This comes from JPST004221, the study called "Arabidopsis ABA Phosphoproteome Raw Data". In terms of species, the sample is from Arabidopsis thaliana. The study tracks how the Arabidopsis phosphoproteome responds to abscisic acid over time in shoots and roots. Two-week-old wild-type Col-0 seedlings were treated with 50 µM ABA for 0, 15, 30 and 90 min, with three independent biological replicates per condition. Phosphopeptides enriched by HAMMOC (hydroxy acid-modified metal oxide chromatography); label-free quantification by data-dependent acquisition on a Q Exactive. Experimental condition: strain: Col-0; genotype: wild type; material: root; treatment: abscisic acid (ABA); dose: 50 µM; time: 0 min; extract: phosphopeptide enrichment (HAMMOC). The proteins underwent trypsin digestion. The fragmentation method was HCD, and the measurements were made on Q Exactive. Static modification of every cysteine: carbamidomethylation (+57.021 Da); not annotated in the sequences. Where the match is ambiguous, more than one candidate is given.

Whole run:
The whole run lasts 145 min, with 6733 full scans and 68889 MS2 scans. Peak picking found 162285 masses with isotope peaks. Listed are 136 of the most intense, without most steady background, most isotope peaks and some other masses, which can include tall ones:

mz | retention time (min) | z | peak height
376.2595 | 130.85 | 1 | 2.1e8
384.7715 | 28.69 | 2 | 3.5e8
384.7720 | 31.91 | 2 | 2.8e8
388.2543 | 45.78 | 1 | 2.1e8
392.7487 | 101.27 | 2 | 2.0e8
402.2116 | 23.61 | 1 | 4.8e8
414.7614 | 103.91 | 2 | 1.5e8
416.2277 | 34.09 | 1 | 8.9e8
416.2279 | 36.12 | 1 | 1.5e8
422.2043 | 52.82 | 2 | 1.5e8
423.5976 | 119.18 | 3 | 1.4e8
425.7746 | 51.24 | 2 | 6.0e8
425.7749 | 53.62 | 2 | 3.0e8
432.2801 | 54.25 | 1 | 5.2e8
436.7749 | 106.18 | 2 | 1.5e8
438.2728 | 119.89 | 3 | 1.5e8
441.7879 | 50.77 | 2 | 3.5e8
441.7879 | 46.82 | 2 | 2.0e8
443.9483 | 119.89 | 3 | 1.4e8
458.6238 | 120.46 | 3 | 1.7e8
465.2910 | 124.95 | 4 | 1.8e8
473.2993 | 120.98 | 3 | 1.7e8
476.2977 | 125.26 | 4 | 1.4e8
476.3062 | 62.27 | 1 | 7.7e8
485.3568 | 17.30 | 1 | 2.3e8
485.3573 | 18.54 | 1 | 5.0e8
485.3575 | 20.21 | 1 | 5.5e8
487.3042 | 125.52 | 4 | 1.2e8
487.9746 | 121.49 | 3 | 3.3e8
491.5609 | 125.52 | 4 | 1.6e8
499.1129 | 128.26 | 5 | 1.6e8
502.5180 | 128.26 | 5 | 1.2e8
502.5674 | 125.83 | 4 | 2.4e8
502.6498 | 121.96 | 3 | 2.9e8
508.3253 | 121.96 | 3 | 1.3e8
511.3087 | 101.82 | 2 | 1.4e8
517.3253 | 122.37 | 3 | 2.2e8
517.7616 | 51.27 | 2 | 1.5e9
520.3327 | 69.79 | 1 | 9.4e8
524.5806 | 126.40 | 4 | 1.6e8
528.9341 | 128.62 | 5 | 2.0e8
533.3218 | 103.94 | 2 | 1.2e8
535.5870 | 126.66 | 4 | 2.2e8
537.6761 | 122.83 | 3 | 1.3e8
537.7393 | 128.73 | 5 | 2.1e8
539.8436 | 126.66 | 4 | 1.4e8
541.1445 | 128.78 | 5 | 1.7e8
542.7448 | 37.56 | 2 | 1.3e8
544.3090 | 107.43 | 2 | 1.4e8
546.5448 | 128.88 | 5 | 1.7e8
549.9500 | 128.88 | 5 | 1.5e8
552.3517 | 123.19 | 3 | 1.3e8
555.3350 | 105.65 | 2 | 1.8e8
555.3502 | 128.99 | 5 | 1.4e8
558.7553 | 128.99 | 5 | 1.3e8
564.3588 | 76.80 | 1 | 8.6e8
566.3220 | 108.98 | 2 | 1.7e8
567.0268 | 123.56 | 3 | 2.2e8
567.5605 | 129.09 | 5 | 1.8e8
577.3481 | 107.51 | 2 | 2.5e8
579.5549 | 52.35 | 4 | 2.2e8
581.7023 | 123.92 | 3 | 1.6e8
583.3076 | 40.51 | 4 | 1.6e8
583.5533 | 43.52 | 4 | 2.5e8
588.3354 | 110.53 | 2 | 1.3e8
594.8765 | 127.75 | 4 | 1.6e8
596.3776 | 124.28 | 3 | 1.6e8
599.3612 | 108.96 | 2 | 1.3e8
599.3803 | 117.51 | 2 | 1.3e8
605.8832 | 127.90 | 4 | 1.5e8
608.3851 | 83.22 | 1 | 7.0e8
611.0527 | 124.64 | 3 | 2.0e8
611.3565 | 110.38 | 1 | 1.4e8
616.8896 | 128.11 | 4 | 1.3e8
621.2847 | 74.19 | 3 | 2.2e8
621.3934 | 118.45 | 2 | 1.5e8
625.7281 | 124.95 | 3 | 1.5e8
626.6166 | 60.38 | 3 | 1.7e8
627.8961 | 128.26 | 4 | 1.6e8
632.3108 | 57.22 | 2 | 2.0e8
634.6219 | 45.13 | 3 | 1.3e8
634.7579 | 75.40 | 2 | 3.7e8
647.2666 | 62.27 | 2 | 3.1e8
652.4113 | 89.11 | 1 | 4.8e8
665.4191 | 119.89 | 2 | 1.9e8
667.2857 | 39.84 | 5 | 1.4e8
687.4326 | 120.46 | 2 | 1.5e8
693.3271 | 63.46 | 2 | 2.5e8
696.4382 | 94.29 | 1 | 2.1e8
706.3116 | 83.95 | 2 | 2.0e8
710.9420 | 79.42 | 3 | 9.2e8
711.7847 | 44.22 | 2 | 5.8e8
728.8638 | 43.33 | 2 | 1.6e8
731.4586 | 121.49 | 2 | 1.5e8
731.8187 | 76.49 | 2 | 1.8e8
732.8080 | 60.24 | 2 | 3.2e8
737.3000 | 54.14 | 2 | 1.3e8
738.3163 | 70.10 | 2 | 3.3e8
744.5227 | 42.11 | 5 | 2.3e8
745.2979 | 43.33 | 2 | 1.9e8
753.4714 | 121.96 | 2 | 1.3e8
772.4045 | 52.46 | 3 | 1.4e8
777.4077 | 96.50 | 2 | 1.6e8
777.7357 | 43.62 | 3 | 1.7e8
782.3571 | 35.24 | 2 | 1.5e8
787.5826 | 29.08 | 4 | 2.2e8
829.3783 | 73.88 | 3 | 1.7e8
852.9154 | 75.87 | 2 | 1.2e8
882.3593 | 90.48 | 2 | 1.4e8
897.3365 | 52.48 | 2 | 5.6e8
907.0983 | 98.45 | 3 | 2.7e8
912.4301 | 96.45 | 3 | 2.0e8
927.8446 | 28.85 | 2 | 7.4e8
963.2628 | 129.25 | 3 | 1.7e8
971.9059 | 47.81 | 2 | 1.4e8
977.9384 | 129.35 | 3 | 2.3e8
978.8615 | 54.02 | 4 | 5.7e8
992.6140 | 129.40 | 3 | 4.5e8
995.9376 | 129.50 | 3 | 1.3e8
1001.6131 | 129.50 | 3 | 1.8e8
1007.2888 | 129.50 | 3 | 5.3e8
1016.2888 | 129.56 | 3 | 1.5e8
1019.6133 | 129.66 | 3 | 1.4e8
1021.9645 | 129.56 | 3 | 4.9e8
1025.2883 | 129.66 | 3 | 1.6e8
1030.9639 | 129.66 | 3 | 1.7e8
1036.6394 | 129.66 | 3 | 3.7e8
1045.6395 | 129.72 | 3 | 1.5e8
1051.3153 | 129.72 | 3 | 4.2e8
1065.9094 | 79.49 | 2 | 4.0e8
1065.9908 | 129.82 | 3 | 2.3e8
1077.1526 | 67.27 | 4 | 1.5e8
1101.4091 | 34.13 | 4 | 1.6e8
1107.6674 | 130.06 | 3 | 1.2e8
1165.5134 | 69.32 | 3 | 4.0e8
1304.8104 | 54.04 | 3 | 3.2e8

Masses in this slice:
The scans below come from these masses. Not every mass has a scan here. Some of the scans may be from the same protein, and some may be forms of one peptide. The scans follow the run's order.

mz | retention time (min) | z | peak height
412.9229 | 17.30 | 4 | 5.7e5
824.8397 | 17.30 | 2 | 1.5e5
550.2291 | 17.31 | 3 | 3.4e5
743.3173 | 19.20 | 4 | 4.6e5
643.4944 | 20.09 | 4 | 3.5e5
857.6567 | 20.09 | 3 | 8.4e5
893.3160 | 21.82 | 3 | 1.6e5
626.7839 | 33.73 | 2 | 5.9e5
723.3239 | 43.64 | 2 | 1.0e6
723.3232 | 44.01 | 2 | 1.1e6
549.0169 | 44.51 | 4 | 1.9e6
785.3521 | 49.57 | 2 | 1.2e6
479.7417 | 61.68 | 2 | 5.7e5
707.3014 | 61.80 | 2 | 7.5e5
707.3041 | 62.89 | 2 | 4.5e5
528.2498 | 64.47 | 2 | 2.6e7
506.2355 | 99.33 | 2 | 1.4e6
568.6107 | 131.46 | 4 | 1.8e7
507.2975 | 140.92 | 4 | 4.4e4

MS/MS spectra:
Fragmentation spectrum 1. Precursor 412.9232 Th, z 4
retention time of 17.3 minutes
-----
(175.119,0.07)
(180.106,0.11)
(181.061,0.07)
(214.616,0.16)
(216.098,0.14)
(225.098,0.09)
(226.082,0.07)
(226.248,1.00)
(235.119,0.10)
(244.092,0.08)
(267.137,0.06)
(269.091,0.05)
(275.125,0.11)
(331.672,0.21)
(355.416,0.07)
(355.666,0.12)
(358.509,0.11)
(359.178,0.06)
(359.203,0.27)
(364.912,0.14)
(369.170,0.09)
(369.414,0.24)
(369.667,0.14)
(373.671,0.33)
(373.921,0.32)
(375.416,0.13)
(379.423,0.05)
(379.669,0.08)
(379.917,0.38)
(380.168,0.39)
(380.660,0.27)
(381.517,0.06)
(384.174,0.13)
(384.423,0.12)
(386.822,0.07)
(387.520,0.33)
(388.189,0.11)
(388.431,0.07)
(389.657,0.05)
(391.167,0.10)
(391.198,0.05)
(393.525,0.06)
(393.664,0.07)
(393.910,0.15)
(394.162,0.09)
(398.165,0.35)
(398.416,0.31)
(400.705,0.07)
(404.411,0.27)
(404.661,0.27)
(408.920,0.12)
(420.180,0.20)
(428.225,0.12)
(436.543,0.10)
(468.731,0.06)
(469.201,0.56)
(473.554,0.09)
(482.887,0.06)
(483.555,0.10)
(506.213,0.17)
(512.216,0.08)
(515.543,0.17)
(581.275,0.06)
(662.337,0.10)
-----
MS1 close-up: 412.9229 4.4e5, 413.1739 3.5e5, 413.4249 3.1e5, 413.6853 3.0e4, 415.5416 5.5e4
Top hit: NEFSHHHPHS(+79.97)PSR, high
Annotated peaks: {"469.201": "y11 3+", "380.660": "y6 2+", "359.203": "y3", "331.672": "y6-H3PO4 2+", "420.180": "y10 3+", "214.616": "y4-H3PO4 2+", "216.098": "a2", "428.225": "y4-H3PO4", "180.106": "y3 2+", "662.337": "y6-H3PO4", "391.167": "b3", "244.092": "b2", "512.216": "y12 3+", "226.082": "b2-H2O", "175.119": "y1", "388.431": "parent-H3PO4 4+", "468.731": "y8-H3PO4 2+"}

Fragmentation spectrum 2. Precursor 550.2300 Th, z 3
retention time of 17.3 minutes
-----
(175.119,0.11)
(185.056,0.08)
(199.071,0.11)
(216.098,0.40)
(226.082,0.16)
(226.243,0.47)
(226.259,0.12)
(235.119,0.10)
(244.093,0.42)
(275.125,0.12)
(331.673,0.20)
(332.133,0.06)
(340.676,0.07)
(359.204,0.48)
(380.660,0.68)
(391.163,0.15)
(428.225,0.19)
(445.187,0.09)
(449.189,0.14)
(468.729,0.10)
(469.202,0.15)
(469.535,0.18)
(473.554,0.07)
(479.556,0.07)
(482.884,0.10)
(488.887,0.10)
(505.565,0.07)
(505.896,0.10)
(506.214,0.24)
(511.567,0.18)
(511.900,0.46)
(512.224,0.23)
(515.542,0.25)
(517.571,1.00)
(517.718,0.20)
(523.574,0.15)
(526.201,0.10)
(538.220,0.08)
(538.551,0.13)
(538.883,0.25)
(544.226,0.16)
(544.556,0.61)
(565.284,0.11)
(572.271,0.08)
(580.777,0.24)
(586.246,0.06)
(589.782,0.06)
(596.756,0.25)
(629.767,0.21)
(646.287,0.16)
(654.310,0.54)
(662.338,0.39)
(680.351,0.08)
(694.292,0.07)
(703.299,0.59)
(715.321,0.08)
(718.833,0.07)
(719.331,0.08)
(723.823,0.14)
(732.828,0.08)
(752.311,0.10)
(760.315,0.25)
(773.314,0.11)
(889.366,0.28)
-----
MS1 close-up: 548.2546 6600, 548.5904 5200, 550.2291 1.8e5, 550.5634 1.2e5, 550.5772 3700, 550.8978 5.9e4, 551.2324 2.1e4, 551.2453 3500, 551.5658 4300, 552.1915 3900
Same neutral mass as scan 1, in a different charge state and at about the same time. Shared peaks include scan 1's b2, b3, y1, y3, y6 2+ and y11 3+.
Top hit: NEFSHHHPHS(+79.97)PSR, high
Annotated peaks: {"517.571": "parent-H3PO4 3+", "380.660": "y6 2+", "544.556": "parent-NH3 3+", "703.299": "y11 2+", "654.310": "y11-H3PO4 2+", "359.204": "y3", "244.093": "b2", "216.098": "a2", "662.338": "y6-H3PO4", "889.366": "b7", "760.315": "y6", "596.756": "b10-H3PO4 2+", "580.777": "y10-H3PO4 2+", "629.767": "y10 2+", "331.673": "y6-H3PO4 2+", "517.718": "y8 2+", "428.225": "y4-H3PO4", "469.535": "y11 3+ isotope", "544.226": "parent-H2O 3+", "226.082": "b2-H2O", "469.202": "y11 3+", "391.163": "b3", "449.189": "y7 2+", "275.125": "HH internal", "175.119": "y1", "565.284": "y5-H3PO4", "468.729": "y8-H3PO4 2+", "526.201": "y4", "752.311": "b6", "235.119": "HP internal", "445.187": "b7 2+", "719.331": "y12-H3PO4 2+ isotope", "718.833": "y12-H3PO4 2+", "694.292": "y11-H2O 2+", "586.246": "y9 2+", "332.133": "y5 2+"}

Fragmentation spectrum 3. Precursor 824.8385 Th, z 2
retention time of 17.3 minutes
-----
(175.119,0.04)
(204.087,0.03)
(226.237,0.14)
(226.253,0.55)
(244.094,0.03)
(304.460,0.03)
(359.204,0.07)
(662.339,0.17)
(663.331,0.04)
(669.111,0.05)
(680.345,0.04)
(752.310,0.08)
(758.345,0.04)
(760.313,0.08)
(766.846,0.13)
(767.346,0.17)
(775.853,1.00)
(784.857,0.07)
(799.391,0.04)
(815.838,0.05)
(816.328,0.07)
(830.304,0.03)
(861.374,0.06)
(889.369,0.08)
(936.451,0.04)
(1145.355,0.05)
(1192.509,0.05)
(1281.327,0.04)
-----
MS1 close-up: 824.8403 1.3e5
Same neutral mass as scan 1, at another charge and at about the same time. Recurring here: that scan's b2, y1 and y3.
Top hit: NEFSHHHPHS(+79.97)PSR, fairly high
Annotated peaks: {"775.853": "parent-H3PO4 2+", "662.339": "y6-H3PO4", "752.310": "b6", "760.313": "y6", "889.369": "b7", "816.328": "parent-NH3 2+", "359.204": "y3", "861.374": "a7", "1192.509": "b10-H3PO4", "815.838": "parent-H2O 2+", "799.391": "y7-H3PO4", "175.119": "y1", "936.451": "y8-H3PO4", "244.094": "b2"}

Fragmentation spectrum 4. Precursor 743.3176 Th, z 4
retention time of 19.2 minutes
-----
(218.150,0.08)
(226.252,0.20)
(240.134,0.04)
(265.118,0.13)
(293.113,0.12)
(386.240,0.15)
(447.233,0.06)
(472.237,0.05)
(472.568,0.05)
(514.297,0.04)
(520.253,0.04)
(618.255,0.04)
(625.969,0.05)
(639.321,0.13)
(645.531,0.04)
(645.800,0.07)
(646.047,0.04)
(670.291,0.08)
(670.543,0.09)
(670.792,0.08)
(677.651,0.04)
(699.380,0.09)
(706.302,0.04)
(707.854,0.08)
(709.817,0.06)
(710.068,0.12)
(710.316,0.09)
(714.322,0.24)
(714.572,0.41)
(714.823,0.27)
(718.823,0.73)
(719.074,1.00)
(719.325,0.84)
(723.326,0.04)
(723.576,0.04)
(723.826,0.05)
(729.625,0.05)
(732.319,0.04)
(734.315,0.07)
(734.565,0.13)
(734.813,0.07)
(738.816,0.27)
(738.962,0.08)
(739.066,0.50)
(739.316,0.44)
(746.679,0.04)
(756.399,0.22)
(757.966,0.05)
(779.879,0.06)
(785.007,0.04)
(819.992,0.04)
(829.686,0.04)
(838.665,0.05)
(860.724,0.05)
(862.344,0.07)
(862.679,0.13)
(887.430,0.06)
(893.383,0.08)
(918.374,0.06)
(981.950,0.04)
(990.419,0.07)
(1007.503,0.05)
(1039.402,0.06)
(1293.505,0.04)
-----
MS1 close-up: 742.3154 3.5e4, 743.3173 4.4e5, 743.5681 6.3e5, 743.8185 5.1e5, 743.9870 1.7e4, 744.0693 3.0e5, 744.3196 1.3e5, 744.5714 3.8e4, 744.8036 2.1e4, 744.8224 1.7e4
Top hit: YETSHSHS(+79.97)STGGTGSHGNVGGHGGGAGAPAAK, very low; or YETSHS(+79.97)HSSTGGTGSHGNVGGHGGGAGAPAAK, very low; or YETSHSHSS(+79.97)TGGTGSHGNVGGHGGGAGAPAAK, very low; or YETS(+79.97)HSHSSTGGTGSHGNVGGHGGGAGAPAAK, very low
Annotated peaks (top candidate): {"719.074": "parent-H3PO4 4+ isotope", "719.325": "parent-H3PO4 4+ 2nd isotope", "718.823": "parent-H3PO4 4+", "739.066": "parent-NH3 4+", "739.316": "parent-NH3 4+ isotope", "738.816": "parent-H2O 4+", "756.399": "y10", "386.240": "y4", "862.679": "b28 3+ isotope", "265.118": "a2", "639.321": "y16 2+", "293.113": "b2", "710.316": "y25 3+", "699.380": "y9", "670.543": "y30 4+ isotope", "738.962": "b22 3+", "670.792": "y30 4+ 2nd isotope", "218.150": "y2", "893.383": "y30 3+", "670.291": "y30 4+", "707.854": "y17 2+", "862.344": "b28 3+", "990.419": "b21-H3PO4 2+", "447.233": "y11 2+", "918.374": "b30 3+", "887.430": "y22 2+", "779.879": "y19 2+", "1039.402": "b21 2+", "472.568": "y17 3+ isotope", "472.237": "y17 3+", "1007.503": "y13", "757.966": "b23 3+", "838.665": "b27 3+", "785.007": "y27 3+", "240.134": "APA internal", "618.255": "b5", "520.253": "y19 3+", "514.297": "y6"}

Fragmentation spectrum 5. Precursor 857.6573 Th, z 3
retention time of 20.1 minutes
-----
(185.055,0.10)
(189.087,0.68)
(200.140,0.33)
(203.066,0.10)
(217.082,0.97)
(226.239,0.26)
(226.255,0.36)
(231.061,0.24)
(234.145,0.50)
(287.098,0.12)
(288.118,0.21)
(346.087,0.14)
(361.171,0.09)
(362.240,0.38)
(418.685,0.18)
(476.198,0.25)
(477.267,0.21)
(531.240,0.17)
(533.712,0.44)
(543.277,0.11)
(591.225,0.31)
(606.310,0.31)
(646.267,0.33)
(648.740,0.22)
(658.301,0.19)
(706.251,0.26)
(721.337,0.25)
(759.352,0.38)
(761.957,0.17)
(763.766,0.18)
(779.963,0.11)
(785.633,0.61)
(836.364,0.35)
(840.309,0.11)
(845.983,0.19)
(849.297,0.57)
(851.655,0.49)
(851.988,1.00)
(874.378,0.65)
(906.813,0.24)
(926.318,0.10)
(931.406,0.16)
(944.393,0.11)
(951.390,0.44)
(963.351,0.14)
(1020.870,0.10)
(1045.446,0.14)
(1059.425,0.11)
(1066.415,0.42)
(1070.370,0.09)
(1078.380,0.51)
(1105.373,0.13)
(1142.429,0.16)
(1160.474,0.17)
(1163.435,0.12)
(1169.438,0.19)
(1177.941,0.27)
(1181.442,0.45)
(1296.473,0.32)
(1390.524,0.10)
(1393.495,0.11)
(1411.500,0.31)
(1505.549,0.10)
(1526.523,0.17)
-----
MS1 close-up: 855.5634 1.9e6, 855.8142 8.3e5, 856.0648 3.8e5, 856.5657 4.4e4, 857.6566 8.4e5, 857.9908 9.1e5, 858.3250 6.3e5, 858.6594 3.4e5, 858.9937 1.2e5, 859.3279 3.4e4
Top hit: SEAKDDLDGNDDDDDDDDEDKSK, high
Annotated peaks: {"851.988": "parent-NH3 3+", "217.082": "b2", "189.087": "a2", "874.378": "b8", "785.633": "y21 3+", "849.297": "y15 2+", "1078.380": "y19 2+", "234.145": "y2", "851.655": "parent-H2O 3+", "1181.442": "y10", "533.712": "y9 2+", "951.390": "y8", "1066.415": "y9", "362.240": "y3", "759.352": "b7", "836.364": "y7", "646.267": "b6", "200.140": "AK internal", "1296.473": "y11", "591.225": "y10 2+", "606.310": "y5", "1411.500": "y12", "1177.941": "y21 2+", "706.251": "y12 2+", "721.337": "y6", "476.198": "y8 2+", "906.813": "y16 2+", "231.061": "DD internal", "648.740": "y11 2+", "288.118": "b3", "477.267": "y4", "763.766": "y13 2+", "418.685": "y7 2+", "1160.474": "b11", "1526.523": "y13", "761.957": "y20 3+", "531.240": "b5", "931.406": "b9", "1142.429": "y20 2+", "963.351": "y17 2+", "1045.446": "b10", "346.087": "DDD internal", "1105.373": "b20 2+", "1163.435": "y10-H2O", "287.098": "DGN internal", "1393.495": "y12-H2O", "1505.549": "b14", "203.066": "DD-CO internal", "1020.870": "y18 2+", "1390.524": "b13", "361.171": "y6 2+"}

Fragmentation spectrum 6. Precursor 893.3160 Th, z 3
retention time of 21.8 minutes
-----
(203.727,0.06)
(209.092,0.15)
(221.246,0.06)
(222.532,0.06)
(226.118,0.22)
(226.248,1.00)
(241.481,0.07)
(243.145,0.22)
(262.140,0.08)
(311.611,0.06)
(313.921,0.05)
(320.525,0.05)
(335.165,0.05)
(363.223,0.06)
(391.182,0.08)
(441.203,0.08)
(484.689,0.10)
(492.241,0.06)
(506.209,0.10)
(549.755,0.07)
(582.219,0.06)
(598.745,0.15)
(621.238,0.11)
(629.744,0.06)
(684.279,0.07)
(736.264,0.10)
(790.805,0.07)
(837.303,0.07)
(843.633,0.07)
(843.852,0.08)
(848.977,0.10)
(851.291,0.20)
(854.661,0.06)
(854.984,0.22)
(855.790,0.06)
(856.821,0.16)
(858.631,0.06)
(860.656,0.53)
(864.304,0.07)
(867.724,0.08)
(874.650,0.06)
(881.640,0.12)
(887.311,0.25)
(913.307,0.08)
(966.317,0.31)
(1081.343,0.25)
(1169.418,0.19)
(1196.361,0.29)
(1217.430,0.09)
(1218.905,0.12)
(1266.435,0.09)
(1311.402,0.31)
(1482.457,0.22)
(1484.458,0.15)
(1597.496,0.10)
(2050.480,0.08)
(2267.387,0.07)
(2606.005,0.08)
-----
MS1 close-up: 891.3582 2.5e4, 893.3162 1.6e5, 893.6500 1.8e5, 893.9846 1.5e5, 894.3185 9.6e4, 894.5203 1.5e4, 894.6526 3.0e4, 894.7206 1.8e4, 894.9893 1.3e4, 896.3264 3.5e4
Top hit: NKS(+79.97)EAKDDLDGNDDDDDDDDEDK, high
Annotated peaks: {"860.656": "parent-H3PO4 3+", "1311.402": "y11", "966.317": "y8", "1196.361": "y10", "1081.343": "y9", "887.311": "parent-H2O 3+", "243.145": "b2", "1482.457": "y13", "226.118": "b2-NH3", "851.291": "y7", "1169.418": "y21-H3PO4 2+", "856.821": "b15 2+", "598.745": "b10 2+", "621.238": "y5", "484.689": "b8 2+", "736.264": "y6", "1597.496": "y14", "506.209": "y4", "1217.430": "b22-H3PO4 2+", "913.307": "y16 2+", "262.140": "y2", "391.182": "y3", "684.279": "b12 2+", "549.755": "b10-H3PO4 2+", "492.241": "b9-H3PO4 2+", "855.790": "y15 2+"}

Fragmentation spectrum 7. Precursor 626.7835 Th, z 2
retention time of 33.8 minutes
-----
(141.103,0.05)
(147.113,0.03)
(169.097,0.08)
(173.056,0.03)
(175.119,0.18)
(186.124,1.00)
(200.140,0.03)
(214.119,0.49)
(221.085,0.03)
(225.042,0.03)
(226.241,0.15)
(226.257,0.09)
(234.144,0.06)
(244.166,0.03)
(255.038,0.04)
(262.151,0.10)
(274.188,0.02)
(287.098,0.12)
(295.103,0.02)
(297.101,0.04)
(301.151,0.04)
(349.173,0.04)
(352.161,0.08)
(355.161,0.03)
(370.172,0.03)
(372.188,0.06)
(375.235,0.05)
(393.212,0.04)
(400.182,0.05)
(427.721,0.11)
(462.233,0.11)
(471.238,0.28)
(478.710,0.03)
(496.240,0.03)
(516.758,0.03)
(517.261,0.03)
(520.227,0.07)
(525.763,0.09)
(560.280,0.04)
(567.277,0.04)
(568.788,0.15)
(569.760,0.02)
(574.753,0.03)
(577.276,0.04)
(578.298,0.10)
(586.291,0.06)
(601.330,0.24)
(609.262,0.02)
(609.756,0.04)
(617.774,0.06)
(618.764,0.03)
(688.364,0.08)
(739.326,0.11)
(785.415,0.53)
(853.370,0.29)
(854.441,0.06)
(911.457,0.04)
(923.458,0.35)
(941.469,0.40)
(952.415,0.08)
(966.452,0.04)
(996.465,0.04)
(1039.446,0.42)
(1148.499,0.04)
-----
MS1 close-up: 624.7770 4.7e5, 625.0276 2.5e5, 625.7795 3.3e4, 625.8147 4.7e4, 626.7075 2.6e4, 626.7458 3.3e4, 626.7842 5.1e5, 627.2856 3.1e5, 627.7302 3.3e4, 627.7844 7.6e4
Top hit: NVSS(+79.97)PSPEISR, high
Annotated peaks: {"186.124": "a2", "785.415": "y7", "214.119": "b2", "1039.446": "y9", "941.469": "y9-H3PO4", "471.238": "y9-H3PO4 2+", "601.330": "y5", "175.119": "y1", "427.721": "y8-H3PO4 2+", "262.151": "y2", "688.364": "y6", "952.415": "y8", "520.227": "y9 2+", "854.441": "y8-H3PO4", "617.774": "parent-H2O 2+", "375.235": "y3", "301.151": "b3", "393.212": "y7 2+", "255.038": "SS(+79.97) internal", "370.172": "b4-H3PO4", "569.760": "y10 2+"}
Likely interfering peptide: GDNINGDAFDSK/2 at m/z 626.78, with y1 147.113, b2 173.056, y2 234.144, b3 287.098, y3 349.173, b4 400.182, y4 496.240, y5 567.277, y7 739.326, y8 853.370, y9 966.452

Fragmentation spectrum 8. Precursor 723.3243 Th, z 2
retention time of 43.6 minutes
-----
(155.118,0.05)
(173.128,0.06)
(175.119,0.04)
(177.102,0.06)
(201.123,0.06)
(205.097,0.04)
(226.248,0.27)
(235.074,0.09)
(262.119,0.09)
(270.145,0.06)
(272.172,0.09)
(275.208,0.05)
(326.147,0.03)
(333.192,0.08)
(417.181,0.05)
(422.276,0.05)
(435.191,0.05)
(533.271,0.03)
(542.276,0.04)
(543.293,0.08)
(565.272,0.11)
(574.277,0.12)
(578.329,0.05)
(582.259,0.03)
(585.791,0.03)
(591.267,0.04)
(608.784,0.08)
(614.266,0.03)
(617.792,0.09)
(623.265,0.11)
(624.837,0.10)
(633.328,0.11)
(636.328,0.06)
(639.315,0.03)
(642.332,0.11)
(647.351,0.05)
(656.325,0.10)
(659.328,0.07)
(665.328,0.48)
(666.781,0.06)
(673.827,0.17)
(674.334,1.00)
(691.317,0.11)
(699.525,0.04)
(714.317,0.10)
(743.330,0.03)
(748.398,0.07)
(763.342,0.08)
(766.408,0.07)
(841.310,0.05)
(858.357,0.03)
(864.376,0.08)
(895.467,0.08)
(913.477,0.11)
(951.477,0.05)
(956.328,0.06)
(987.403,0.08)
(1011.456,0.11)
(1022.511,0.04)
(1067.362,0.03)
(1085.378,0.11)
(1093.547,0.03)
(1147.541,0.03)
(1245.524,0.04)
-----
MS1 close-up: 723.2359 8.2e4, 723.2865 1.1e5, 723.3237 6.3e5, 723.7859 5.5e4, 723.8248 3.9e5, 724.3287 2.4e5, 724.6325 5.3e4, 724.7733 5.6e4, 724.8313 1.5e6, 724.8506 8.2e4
Top hit: LSSM(+15.99)FTSSS(+79.97)FKK, low; or LSSM(+15.99)FTSS(+79.97)SFKK, very low; or LSSM(+15.99)FTS(+79.97)SSFKK, very low
Annotated peaks (top candidate): {"674.334": "parent-H3PO4 2+", "574.277": "y10-H3PO4 2+", "1011.456": "y8", "623.265": "y10 2+", "913.477": "y8-H3PO4", "714.317": "parent-H2O 2+", "235.074": "SM(+15.99) internal", "617.792": "y11-H3PO4 2+", "763.342": "y6", "766.408": "y7-H3PO4", "666.781": "y11 2+", "201.123": "b2", "173.128": "a2", "270.145": "b3-H2O", "435.191": "b4", "417.181": "b4-H2O", "422.276": "y3", "578.329": "y5-H3PO4", "275.208": "y2", "1245.524": "y10", "591.267": "y10-CH4SO 2+", "582.259": "b5", "1147.541": "y10-H3PO4"}

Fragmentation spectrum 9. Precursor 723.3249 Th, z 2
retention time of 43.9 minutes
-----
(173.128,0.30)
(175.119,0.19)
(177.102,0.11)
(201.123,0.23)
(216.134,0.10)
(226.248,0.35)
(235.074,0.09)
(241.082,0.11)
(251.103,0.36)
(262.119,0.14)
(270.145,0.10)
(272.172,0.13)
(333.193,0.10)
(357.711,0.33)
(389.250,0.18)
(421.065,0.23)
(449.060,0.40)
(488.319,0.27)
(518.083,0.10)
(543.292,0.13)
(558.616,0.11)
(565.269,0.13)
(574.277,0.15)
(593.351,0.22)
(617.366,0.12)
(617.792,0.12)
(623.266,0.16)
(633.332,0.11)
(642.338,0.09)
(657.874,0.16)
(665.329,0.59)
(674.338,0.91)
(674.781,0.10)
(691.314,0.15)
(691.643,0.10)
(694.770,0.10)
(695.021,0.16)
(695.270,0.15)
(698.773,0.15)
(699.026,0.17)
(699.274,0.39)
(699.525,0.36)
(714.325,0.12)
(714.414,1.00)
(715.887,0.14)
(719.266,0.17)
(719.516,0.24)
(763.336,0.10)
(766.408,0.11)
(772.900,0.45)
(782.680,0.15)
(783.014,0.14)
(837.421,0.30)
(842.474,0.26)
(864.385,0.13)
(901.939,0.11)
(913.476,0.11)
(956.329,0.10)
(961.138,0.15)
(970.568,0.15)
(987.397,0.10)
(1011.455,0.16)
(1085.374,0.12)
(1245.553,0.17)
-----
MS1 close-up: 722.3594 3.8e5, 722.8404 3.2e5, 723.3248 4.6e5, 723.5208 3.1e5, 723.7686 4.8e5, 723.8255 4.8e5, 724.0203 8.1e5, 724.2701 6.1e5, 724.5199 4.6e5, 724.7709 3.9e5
Top hit: LSSM(+15.99)FTSSS(+79.97)FKK, very low; or LSSM(+15.99)FTSS(+79.97)SFKK, very low; or LSSM(+15.99)FTS(+79.97)SSFKK, very low
Annotated peaks (top candidate): {"674.338": "parent-H3PO4 2+", "173.128": "a2", "201.123": "b2", "623.266": "y10 2+", "1011.455": "y8", "574.277": "y10-H3PO4 2+", "864.385": "y7", "617.792": "y11-H3PO4 2+", "714.325": "parent-H2O 2+", "766.408": "y7-H3PO4", "913.476": "y8-H3PO4", "763.336": "y6", "270.145": "b3-H2O"}

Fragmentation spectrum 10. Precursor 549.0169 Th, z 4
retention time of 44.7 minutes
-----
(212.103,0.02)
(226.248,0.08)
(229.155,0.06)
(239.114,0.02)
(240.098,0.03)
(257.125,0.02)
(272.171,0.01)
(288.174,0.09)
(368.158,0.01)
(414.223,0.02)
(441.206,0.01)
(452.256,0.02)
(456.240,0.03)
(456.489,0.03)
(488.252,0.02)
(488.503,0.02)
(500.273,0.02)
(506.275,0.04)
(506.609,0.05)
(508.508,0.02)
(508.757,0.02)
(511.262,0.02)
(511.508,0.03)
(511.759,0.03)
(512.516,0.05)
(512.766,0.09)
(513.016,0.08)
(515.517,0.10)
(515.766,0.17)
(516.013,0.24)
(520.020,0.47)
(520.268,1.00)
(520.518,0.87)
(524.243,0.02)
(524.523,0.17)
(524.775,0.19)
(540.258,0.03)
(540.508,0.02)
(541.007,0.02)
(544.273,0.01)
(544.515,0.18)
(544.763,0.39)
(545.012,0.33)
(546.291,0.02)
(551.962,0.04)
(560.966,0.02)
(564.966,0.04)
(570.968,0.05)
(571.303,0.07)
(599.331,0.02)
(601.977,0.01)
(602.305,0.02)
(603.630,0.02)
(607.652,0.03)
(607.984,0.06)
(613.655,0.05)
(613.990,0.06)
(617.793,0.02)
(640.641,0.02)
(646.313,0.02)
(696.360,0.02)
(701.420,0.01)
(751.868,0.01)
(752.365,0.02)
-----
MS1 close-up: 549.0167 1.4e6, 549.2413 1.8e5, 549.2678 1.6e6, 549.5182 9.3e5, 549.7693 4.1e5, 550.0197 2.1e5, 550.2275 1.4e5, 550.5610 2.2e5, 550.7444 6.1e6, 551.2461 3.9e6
Top hit: no confident match

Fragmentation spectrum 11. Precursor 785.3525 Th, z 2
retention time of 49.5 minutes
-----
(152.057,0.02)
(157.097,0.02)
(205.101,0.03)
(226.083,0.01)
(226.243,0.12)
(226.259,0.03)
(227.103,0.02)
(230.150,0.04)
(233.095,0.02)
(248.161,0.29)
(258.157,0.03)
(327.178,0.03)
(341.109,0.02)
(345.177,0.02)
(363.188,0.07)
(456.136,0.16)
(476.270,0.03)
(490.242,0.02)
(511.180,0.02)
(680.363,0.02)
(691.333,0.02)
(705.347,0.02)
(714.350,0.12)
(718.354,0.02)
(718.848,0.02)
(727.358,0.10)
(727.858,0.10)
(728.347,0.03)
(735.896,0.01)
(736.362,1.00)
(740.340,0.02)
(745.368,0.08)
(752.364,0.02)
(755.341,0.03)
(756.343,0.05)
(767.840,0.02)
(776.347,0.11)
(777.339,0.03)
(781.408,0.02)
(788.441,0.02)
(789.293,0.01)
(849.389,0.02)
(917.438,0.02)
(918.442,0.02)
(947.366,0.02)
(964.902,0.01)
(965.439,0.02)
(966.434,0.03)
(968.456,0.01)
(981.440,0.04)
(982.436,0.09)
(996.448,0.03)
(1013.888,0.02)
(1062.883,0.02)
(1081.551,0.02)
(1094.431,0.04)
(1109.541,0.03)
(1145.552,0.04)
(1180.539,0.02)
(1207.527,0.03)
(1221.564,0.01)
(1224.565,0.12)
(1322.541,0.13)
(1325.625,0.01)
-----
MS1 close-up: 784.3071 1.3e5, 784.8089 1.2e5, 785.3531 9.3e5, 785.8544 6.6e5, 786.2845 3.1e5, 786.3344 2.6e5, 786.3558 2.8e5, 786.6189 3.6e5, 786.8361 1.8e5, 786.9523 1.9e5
Top hit: RTS(+79.97)YSNTGFLDTK, fairly high
Annotated peaks: {"736.362": "parent-H3PO4 2+", "248.161": "y2", "1322.541": "b11", "1224.565": "b11-H3PO4", "776.347": "parent-H2O 2+", "363.188": "y3", "1094.431": "b9", "1145.552": "y10", "230.150": "y2-H2O", "258.157": "b2", "996.448": "b9-H3PO4", "327.178": "b3-H3PO4", "1109.541": "b10-H3PO4", "476.270": "y4", "947.366": "b8", "490.242": "b4-H3PO4", "849.389": "b8-H3PO4", "345.177": "y3-H2O", "781.408": "y7", "680.363": "y6", "789.293": "b6", "1325.625": "b12-H3PO4"}

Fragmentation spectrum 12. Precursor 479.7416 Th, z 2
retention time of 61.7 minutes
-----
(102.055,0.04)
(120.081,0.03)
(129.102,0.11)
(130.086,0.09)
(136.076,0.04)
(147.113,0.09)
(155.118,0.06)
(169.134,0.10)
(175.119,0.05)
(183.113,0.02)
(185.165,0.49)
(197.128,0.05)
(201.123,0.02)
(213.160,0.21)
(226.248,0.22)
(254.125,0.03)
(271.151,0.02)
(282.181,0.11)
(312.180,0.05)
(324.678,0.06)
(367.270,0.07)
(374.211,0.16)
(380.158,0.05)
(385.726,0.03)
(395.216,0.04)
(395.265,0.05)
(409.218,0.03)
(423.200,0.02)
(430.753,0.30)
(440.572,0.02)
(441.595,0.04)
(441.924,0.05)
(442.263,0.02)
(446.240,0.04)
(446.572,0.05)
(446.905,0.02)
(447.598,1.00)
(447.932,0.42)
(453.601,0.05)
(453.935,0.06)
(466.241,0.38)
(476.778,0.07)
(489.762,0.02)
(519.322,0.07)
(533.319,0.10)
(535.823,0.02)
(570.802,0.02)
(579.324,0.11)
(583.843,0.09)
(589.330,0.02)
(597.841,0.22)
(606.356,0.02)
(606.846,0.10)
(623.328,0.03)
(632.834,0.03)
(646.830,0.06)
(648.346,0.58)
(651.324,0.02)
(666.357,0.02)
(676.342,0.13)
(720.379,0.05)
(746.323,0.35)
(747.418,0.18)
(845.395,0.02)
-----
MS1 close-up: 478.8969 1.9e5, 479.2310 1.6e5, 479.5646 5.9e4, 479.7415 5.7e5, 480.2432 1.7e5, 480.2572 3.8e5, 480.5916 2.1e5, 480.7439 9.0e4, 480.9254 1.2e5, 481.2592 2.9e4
Top hit: LVS(+79.97)IGYAR, high
Annotated peaks: {"648.346": "y6-H3PO4", "185.165": "a2", "466.241": "y4", "746.323": "y6", "430.753": "parent-H3PO4 2+", "213.160": "b2", "747.418": "y7-H3PO4", "374.211": "y7-H3PO4 2+", "579.324": "y5", "282.181": "b3-H3PO4", "324.678": "y6-H3PO4 2+", "380.158": "b3", "175.119": "y1", "395.265": "b4-H3PO4", "136.076": "imm(Y)", "409.218": "y3", "423.200": "y7 2+", "845.395": "y7"}

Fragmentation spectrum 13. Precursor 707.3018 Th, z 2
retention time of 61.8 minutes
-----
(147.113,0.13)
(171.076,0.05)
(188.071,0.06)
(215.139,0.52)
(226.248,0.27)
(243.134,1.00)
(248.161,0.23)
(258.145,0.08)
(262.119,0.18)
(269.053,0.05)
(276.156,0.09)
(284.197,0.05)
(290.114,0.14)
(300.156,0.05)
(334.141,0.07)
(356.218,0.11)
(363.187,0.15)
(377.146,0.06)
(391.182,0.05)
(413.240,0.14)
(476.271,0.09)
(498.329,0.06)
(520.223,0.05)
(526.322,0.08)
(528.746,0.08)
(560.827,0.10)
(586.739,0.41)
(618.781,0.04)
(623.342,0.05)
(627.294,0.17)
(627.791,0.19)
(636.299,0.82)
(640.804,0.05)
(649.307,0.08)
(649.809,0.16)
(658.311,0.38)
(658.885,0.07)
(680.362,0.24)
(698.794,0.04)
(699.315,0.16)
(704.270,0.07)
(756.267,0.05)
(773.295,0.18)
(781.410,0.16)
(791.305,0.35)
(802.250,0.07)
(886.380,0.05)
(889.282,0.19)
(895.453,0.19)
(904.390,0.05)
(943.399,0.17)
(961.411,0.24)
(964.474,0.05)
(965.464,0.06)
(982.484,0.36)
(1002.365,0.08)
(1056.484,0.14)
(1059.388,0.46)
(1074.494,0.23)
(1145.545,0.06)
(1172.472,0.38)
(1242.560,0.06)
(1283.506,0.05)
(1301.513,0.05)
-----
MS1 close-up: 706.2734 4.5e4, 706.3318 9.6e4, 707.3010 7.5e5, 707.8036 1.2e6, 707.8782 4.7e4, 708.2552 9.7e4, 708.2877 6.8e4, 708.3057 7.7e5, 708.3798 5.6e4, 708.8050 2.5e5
Relative to scan 11, this peptide measures about 156.10 Da lighter. Recurring here: scan 11's y2, y3, y4, y6, y7 and y10.
Top hit: TS(+79.97)YSNTGFLDTK, low; or T(+79.97)SYSNTGFLDTK, low
Annotated peaks (top candidate): {"658.311": "parent-H3PO4 2+", "982.484": "y9", "680.362": "y6", "248.161": "y2", "895.453": "y8", "781.410": "y7", "363.187": "y3", "147.113": "y1", "476.271": "y4", "334.141": "b3-H3PO4", "1145.545": "y10", "965.464": "y9-NH3", "171.076": "b2-H3PO4", "623.342": "y5", "269.053": "b2", "964.474": "y9-H2O", "698.794": "parent-NH3 2+"}

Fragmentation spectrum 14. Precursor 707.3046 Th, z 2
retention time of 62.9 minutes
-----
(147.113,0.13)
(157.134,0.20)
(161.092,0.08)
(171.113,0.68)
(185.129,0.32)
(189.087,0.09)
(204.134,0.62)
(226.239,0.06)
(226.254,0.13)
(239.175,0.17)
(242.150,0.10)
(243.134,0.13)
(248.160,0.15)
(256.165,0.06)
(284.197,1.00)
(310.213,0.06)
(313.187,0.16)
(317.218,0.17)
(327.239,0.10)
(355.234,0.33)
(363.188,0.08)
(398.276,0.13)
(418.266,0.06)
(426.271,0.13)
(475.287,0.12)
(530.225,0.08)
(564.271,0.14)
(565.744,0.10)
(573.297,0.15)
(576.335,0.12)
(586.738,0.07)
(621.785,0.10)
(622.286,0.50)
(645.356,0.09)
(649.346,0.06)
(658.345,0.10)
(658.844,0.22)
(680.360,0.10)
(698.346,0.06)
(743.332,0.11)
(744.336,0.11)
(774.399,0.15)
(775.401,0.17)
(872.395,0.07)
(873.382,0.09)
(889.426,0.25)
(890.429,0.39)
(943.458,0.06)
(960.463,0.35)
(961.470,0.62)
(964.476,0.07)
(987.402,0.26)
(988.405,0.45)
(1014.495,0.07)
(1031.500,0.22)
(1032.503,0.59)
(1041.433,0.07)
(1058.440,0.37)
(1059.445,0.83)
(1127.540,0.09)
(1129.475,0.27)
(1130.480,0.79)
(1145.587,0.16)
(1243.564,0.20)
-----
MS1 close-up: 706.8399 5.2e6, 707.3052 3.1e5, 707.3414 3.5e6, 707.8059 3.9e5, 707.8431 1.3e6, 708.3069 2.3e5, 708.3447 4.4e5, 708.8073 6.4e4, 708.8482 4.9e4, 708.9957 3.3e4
Compared with scan 11, the neutral mass is about 156.10 Da lighter. Shared peaks include scan 11's y2, y3 and y6.
Top hit: TSYS(+79.97)NTGFLDTK, fairly high
Annotated peaks: {"248.160": "y2", "564.271": "y10-H3PO4 2+", "147.113": "y1", "680.360": "y6", "189.087": "b2", "1127.540": "y10-H3PO4", "161.092": "a2", "363.188": "y3", "964.476": "y9-H3PO4"}

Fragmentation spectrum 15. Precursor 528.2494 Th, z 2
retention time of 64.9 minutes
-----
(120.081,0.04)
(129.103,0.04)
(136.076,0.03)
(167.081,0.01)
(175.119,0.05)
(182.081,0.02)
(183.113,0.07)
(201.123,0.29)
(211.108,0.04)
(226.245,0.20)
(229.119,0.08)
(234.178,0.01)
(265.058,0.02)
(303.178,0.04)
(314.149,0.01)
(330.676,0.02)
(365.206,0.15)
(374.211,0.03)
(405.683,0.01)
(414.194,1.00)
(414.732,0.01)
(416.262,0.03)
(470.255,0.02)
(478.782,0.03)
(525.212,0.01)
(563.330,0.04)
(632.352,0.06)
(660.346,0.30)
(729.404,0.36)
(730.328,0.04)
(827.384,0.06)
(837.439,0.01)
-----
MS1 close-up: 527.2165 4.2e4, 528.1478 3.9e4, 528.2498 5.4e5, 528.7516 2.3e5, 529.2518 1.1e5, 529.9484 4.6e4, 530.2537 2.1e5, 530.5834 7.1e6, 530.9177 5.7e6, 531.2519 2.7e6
Top hit: EVPS(+79.97)FIQR, high
Annotated peaks: {"414.194": "y6 2+", "729.404": "y6-H3PO4", "201.123": "a2", "365.206": "y6-H3PO4 2+", "229.119": "b2", "827.384": "y6", "632.352": "y5-H3PO4", "175.119": "y1", "303.178": "y2", "211.108": "b2-H2O", "563.330": "y4", "730.328": "y5", "120.081": "imm(F)", "416.262": "y3", "265.058": "PS(+79.97) internal", "405.683": "y6-NH3 2+", "525.212": "PS(+79.97)FI internal"}

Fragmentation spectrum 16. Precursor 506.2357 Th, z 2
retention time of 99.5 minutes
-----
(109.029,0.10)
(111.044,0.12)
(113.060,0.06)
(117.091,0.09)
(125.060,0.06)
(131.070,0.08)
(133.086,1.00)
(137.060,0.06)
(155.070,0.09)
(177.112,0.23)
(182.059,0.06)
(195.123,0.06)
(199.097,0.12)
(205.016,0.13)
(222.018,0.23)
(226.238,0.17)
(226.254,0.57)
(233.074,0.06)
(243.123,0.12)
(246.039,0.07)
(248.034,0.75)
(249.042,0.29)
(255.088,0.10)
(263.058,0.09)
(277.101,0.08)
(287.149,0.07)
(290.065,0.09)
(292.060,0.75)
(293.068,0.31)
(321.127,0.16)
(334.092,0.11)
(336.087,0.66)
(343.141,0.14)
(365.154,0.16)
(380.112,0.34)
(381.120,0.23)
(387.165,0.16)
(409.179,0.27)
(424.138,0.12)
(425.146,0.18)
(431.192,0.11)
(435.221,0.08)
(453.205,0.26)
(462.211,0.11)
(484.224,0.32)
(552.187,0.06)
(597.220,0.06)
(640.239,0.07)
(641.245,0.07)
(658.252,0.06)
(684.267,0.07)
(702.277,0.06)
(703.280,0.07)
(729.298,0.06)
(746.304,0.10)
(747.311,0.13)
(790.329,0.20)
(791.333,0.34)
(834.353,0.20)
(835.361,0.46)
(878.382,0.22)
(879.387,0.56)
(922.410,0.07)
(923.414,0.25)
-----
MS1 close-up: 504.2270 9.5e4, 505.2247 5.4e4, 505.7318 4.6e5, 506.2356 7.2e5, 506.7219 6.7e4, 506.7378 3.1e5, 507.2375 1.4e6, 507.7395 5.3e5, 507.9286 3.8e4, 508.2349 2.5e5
Top hit: unidentified

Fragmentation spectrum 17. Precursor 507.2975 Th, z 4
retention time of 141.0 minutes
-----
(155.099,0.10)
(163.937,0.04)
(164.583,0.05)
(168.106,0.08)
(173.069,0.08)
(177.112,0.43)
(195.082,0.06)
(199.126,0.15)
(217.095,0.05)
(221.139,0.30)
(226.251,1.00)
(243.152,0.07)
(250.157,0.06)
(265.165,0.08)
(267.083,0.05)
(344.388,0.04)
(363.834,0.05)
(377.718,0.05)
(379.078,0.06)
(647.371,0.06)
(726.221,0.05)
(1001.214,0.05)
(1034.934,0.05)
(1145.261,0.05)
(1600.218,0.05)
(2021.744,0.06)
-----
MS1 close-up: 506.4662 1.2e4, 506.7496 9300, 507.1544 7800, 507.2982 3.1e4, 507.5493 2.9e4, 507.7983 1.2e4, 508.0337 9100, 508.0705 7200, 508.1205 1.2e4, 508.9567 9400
Top hit: no peptide assigned

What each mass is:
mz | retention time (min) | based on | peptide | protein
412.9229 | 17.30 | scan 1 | NEFSHHHPHS(+79.97)PSR | hypothetical protein (A0A178UD07)
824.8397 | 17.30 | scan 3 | NEFSHHHPHS(+79.97)PSR | hypothetical protein (A0A178UD07)
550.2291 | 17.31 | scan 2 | NEFSHHHPHS(+79.97)PSR | hypothetical protein (A0A178UD07)
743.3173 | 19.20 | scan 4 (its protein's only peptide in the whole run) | YETSHSHS(+79.97)STGGTGSHGNVGGHGGGAGAPAAK (only a guess) | NRP1, if the peptide is right (rests on one peptide)
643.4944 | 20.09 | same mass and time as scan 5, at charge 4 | SEAKDDLDGNDDDDDDDDEDKSK | PLC2
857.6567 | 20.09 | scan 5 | SEAKDDLDGNDDDDDDDDEDKSK | PLC2
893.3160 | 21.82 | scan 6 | NKS(+79.97)EAKDDLDGNDDDDDDDDEDK | PLC2
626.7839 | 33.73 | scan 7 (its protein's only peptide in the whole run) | NVSS(+79.97)PSPEISR | PBL21 (rests on one peptide)
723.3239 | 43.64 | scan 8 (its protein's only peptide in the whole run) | LSSM(+15.99)FTSSS(+79.97)FKK (site uncertain) | POLA (rests on one peptide)
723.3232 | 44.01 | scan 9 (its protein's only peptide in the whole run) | LSSM(+15.99)FTSSS(+79.97)FKK (site uncertain) | POLA (rests on one peptide)
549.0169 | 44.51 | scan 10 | no label | -
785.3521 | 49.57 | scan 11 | RTS(+79.97)YSNTGFLDTK | SERGT1
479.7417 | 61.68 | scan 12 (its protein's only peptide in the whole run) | LVS(+79.97)IGYAR | Uncharacterized protein (A0A654EXL2) (rests on one peptide)
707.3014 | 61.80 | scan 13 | TS(+79.97)YSNTGFLDTK (site uncertain) | SERGT1
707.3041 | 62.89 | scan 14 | TSYS(+79.97)NTGFLDTK | SERGT1
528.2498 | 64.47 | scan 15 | EVPS(+79.97)FIQR | PLC2
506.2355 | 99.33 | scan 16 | no label | -
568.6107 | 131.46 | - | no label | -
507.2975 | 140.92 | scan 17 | no label | -

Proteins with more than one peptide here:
- Scans 5, 6 and 15: 3 peptides of Phosphoinositide phospholipase C 2 (PLC2, Q39033). These scans cover residues 277-309 of its 581 residues.
- Scans 11, 13 and 14: 2 peptides of Peptidyl serine alpha-galactosyltransferase (SERGT1, Q8VYF9). These scans cover residues 790-802 of its 802 residues.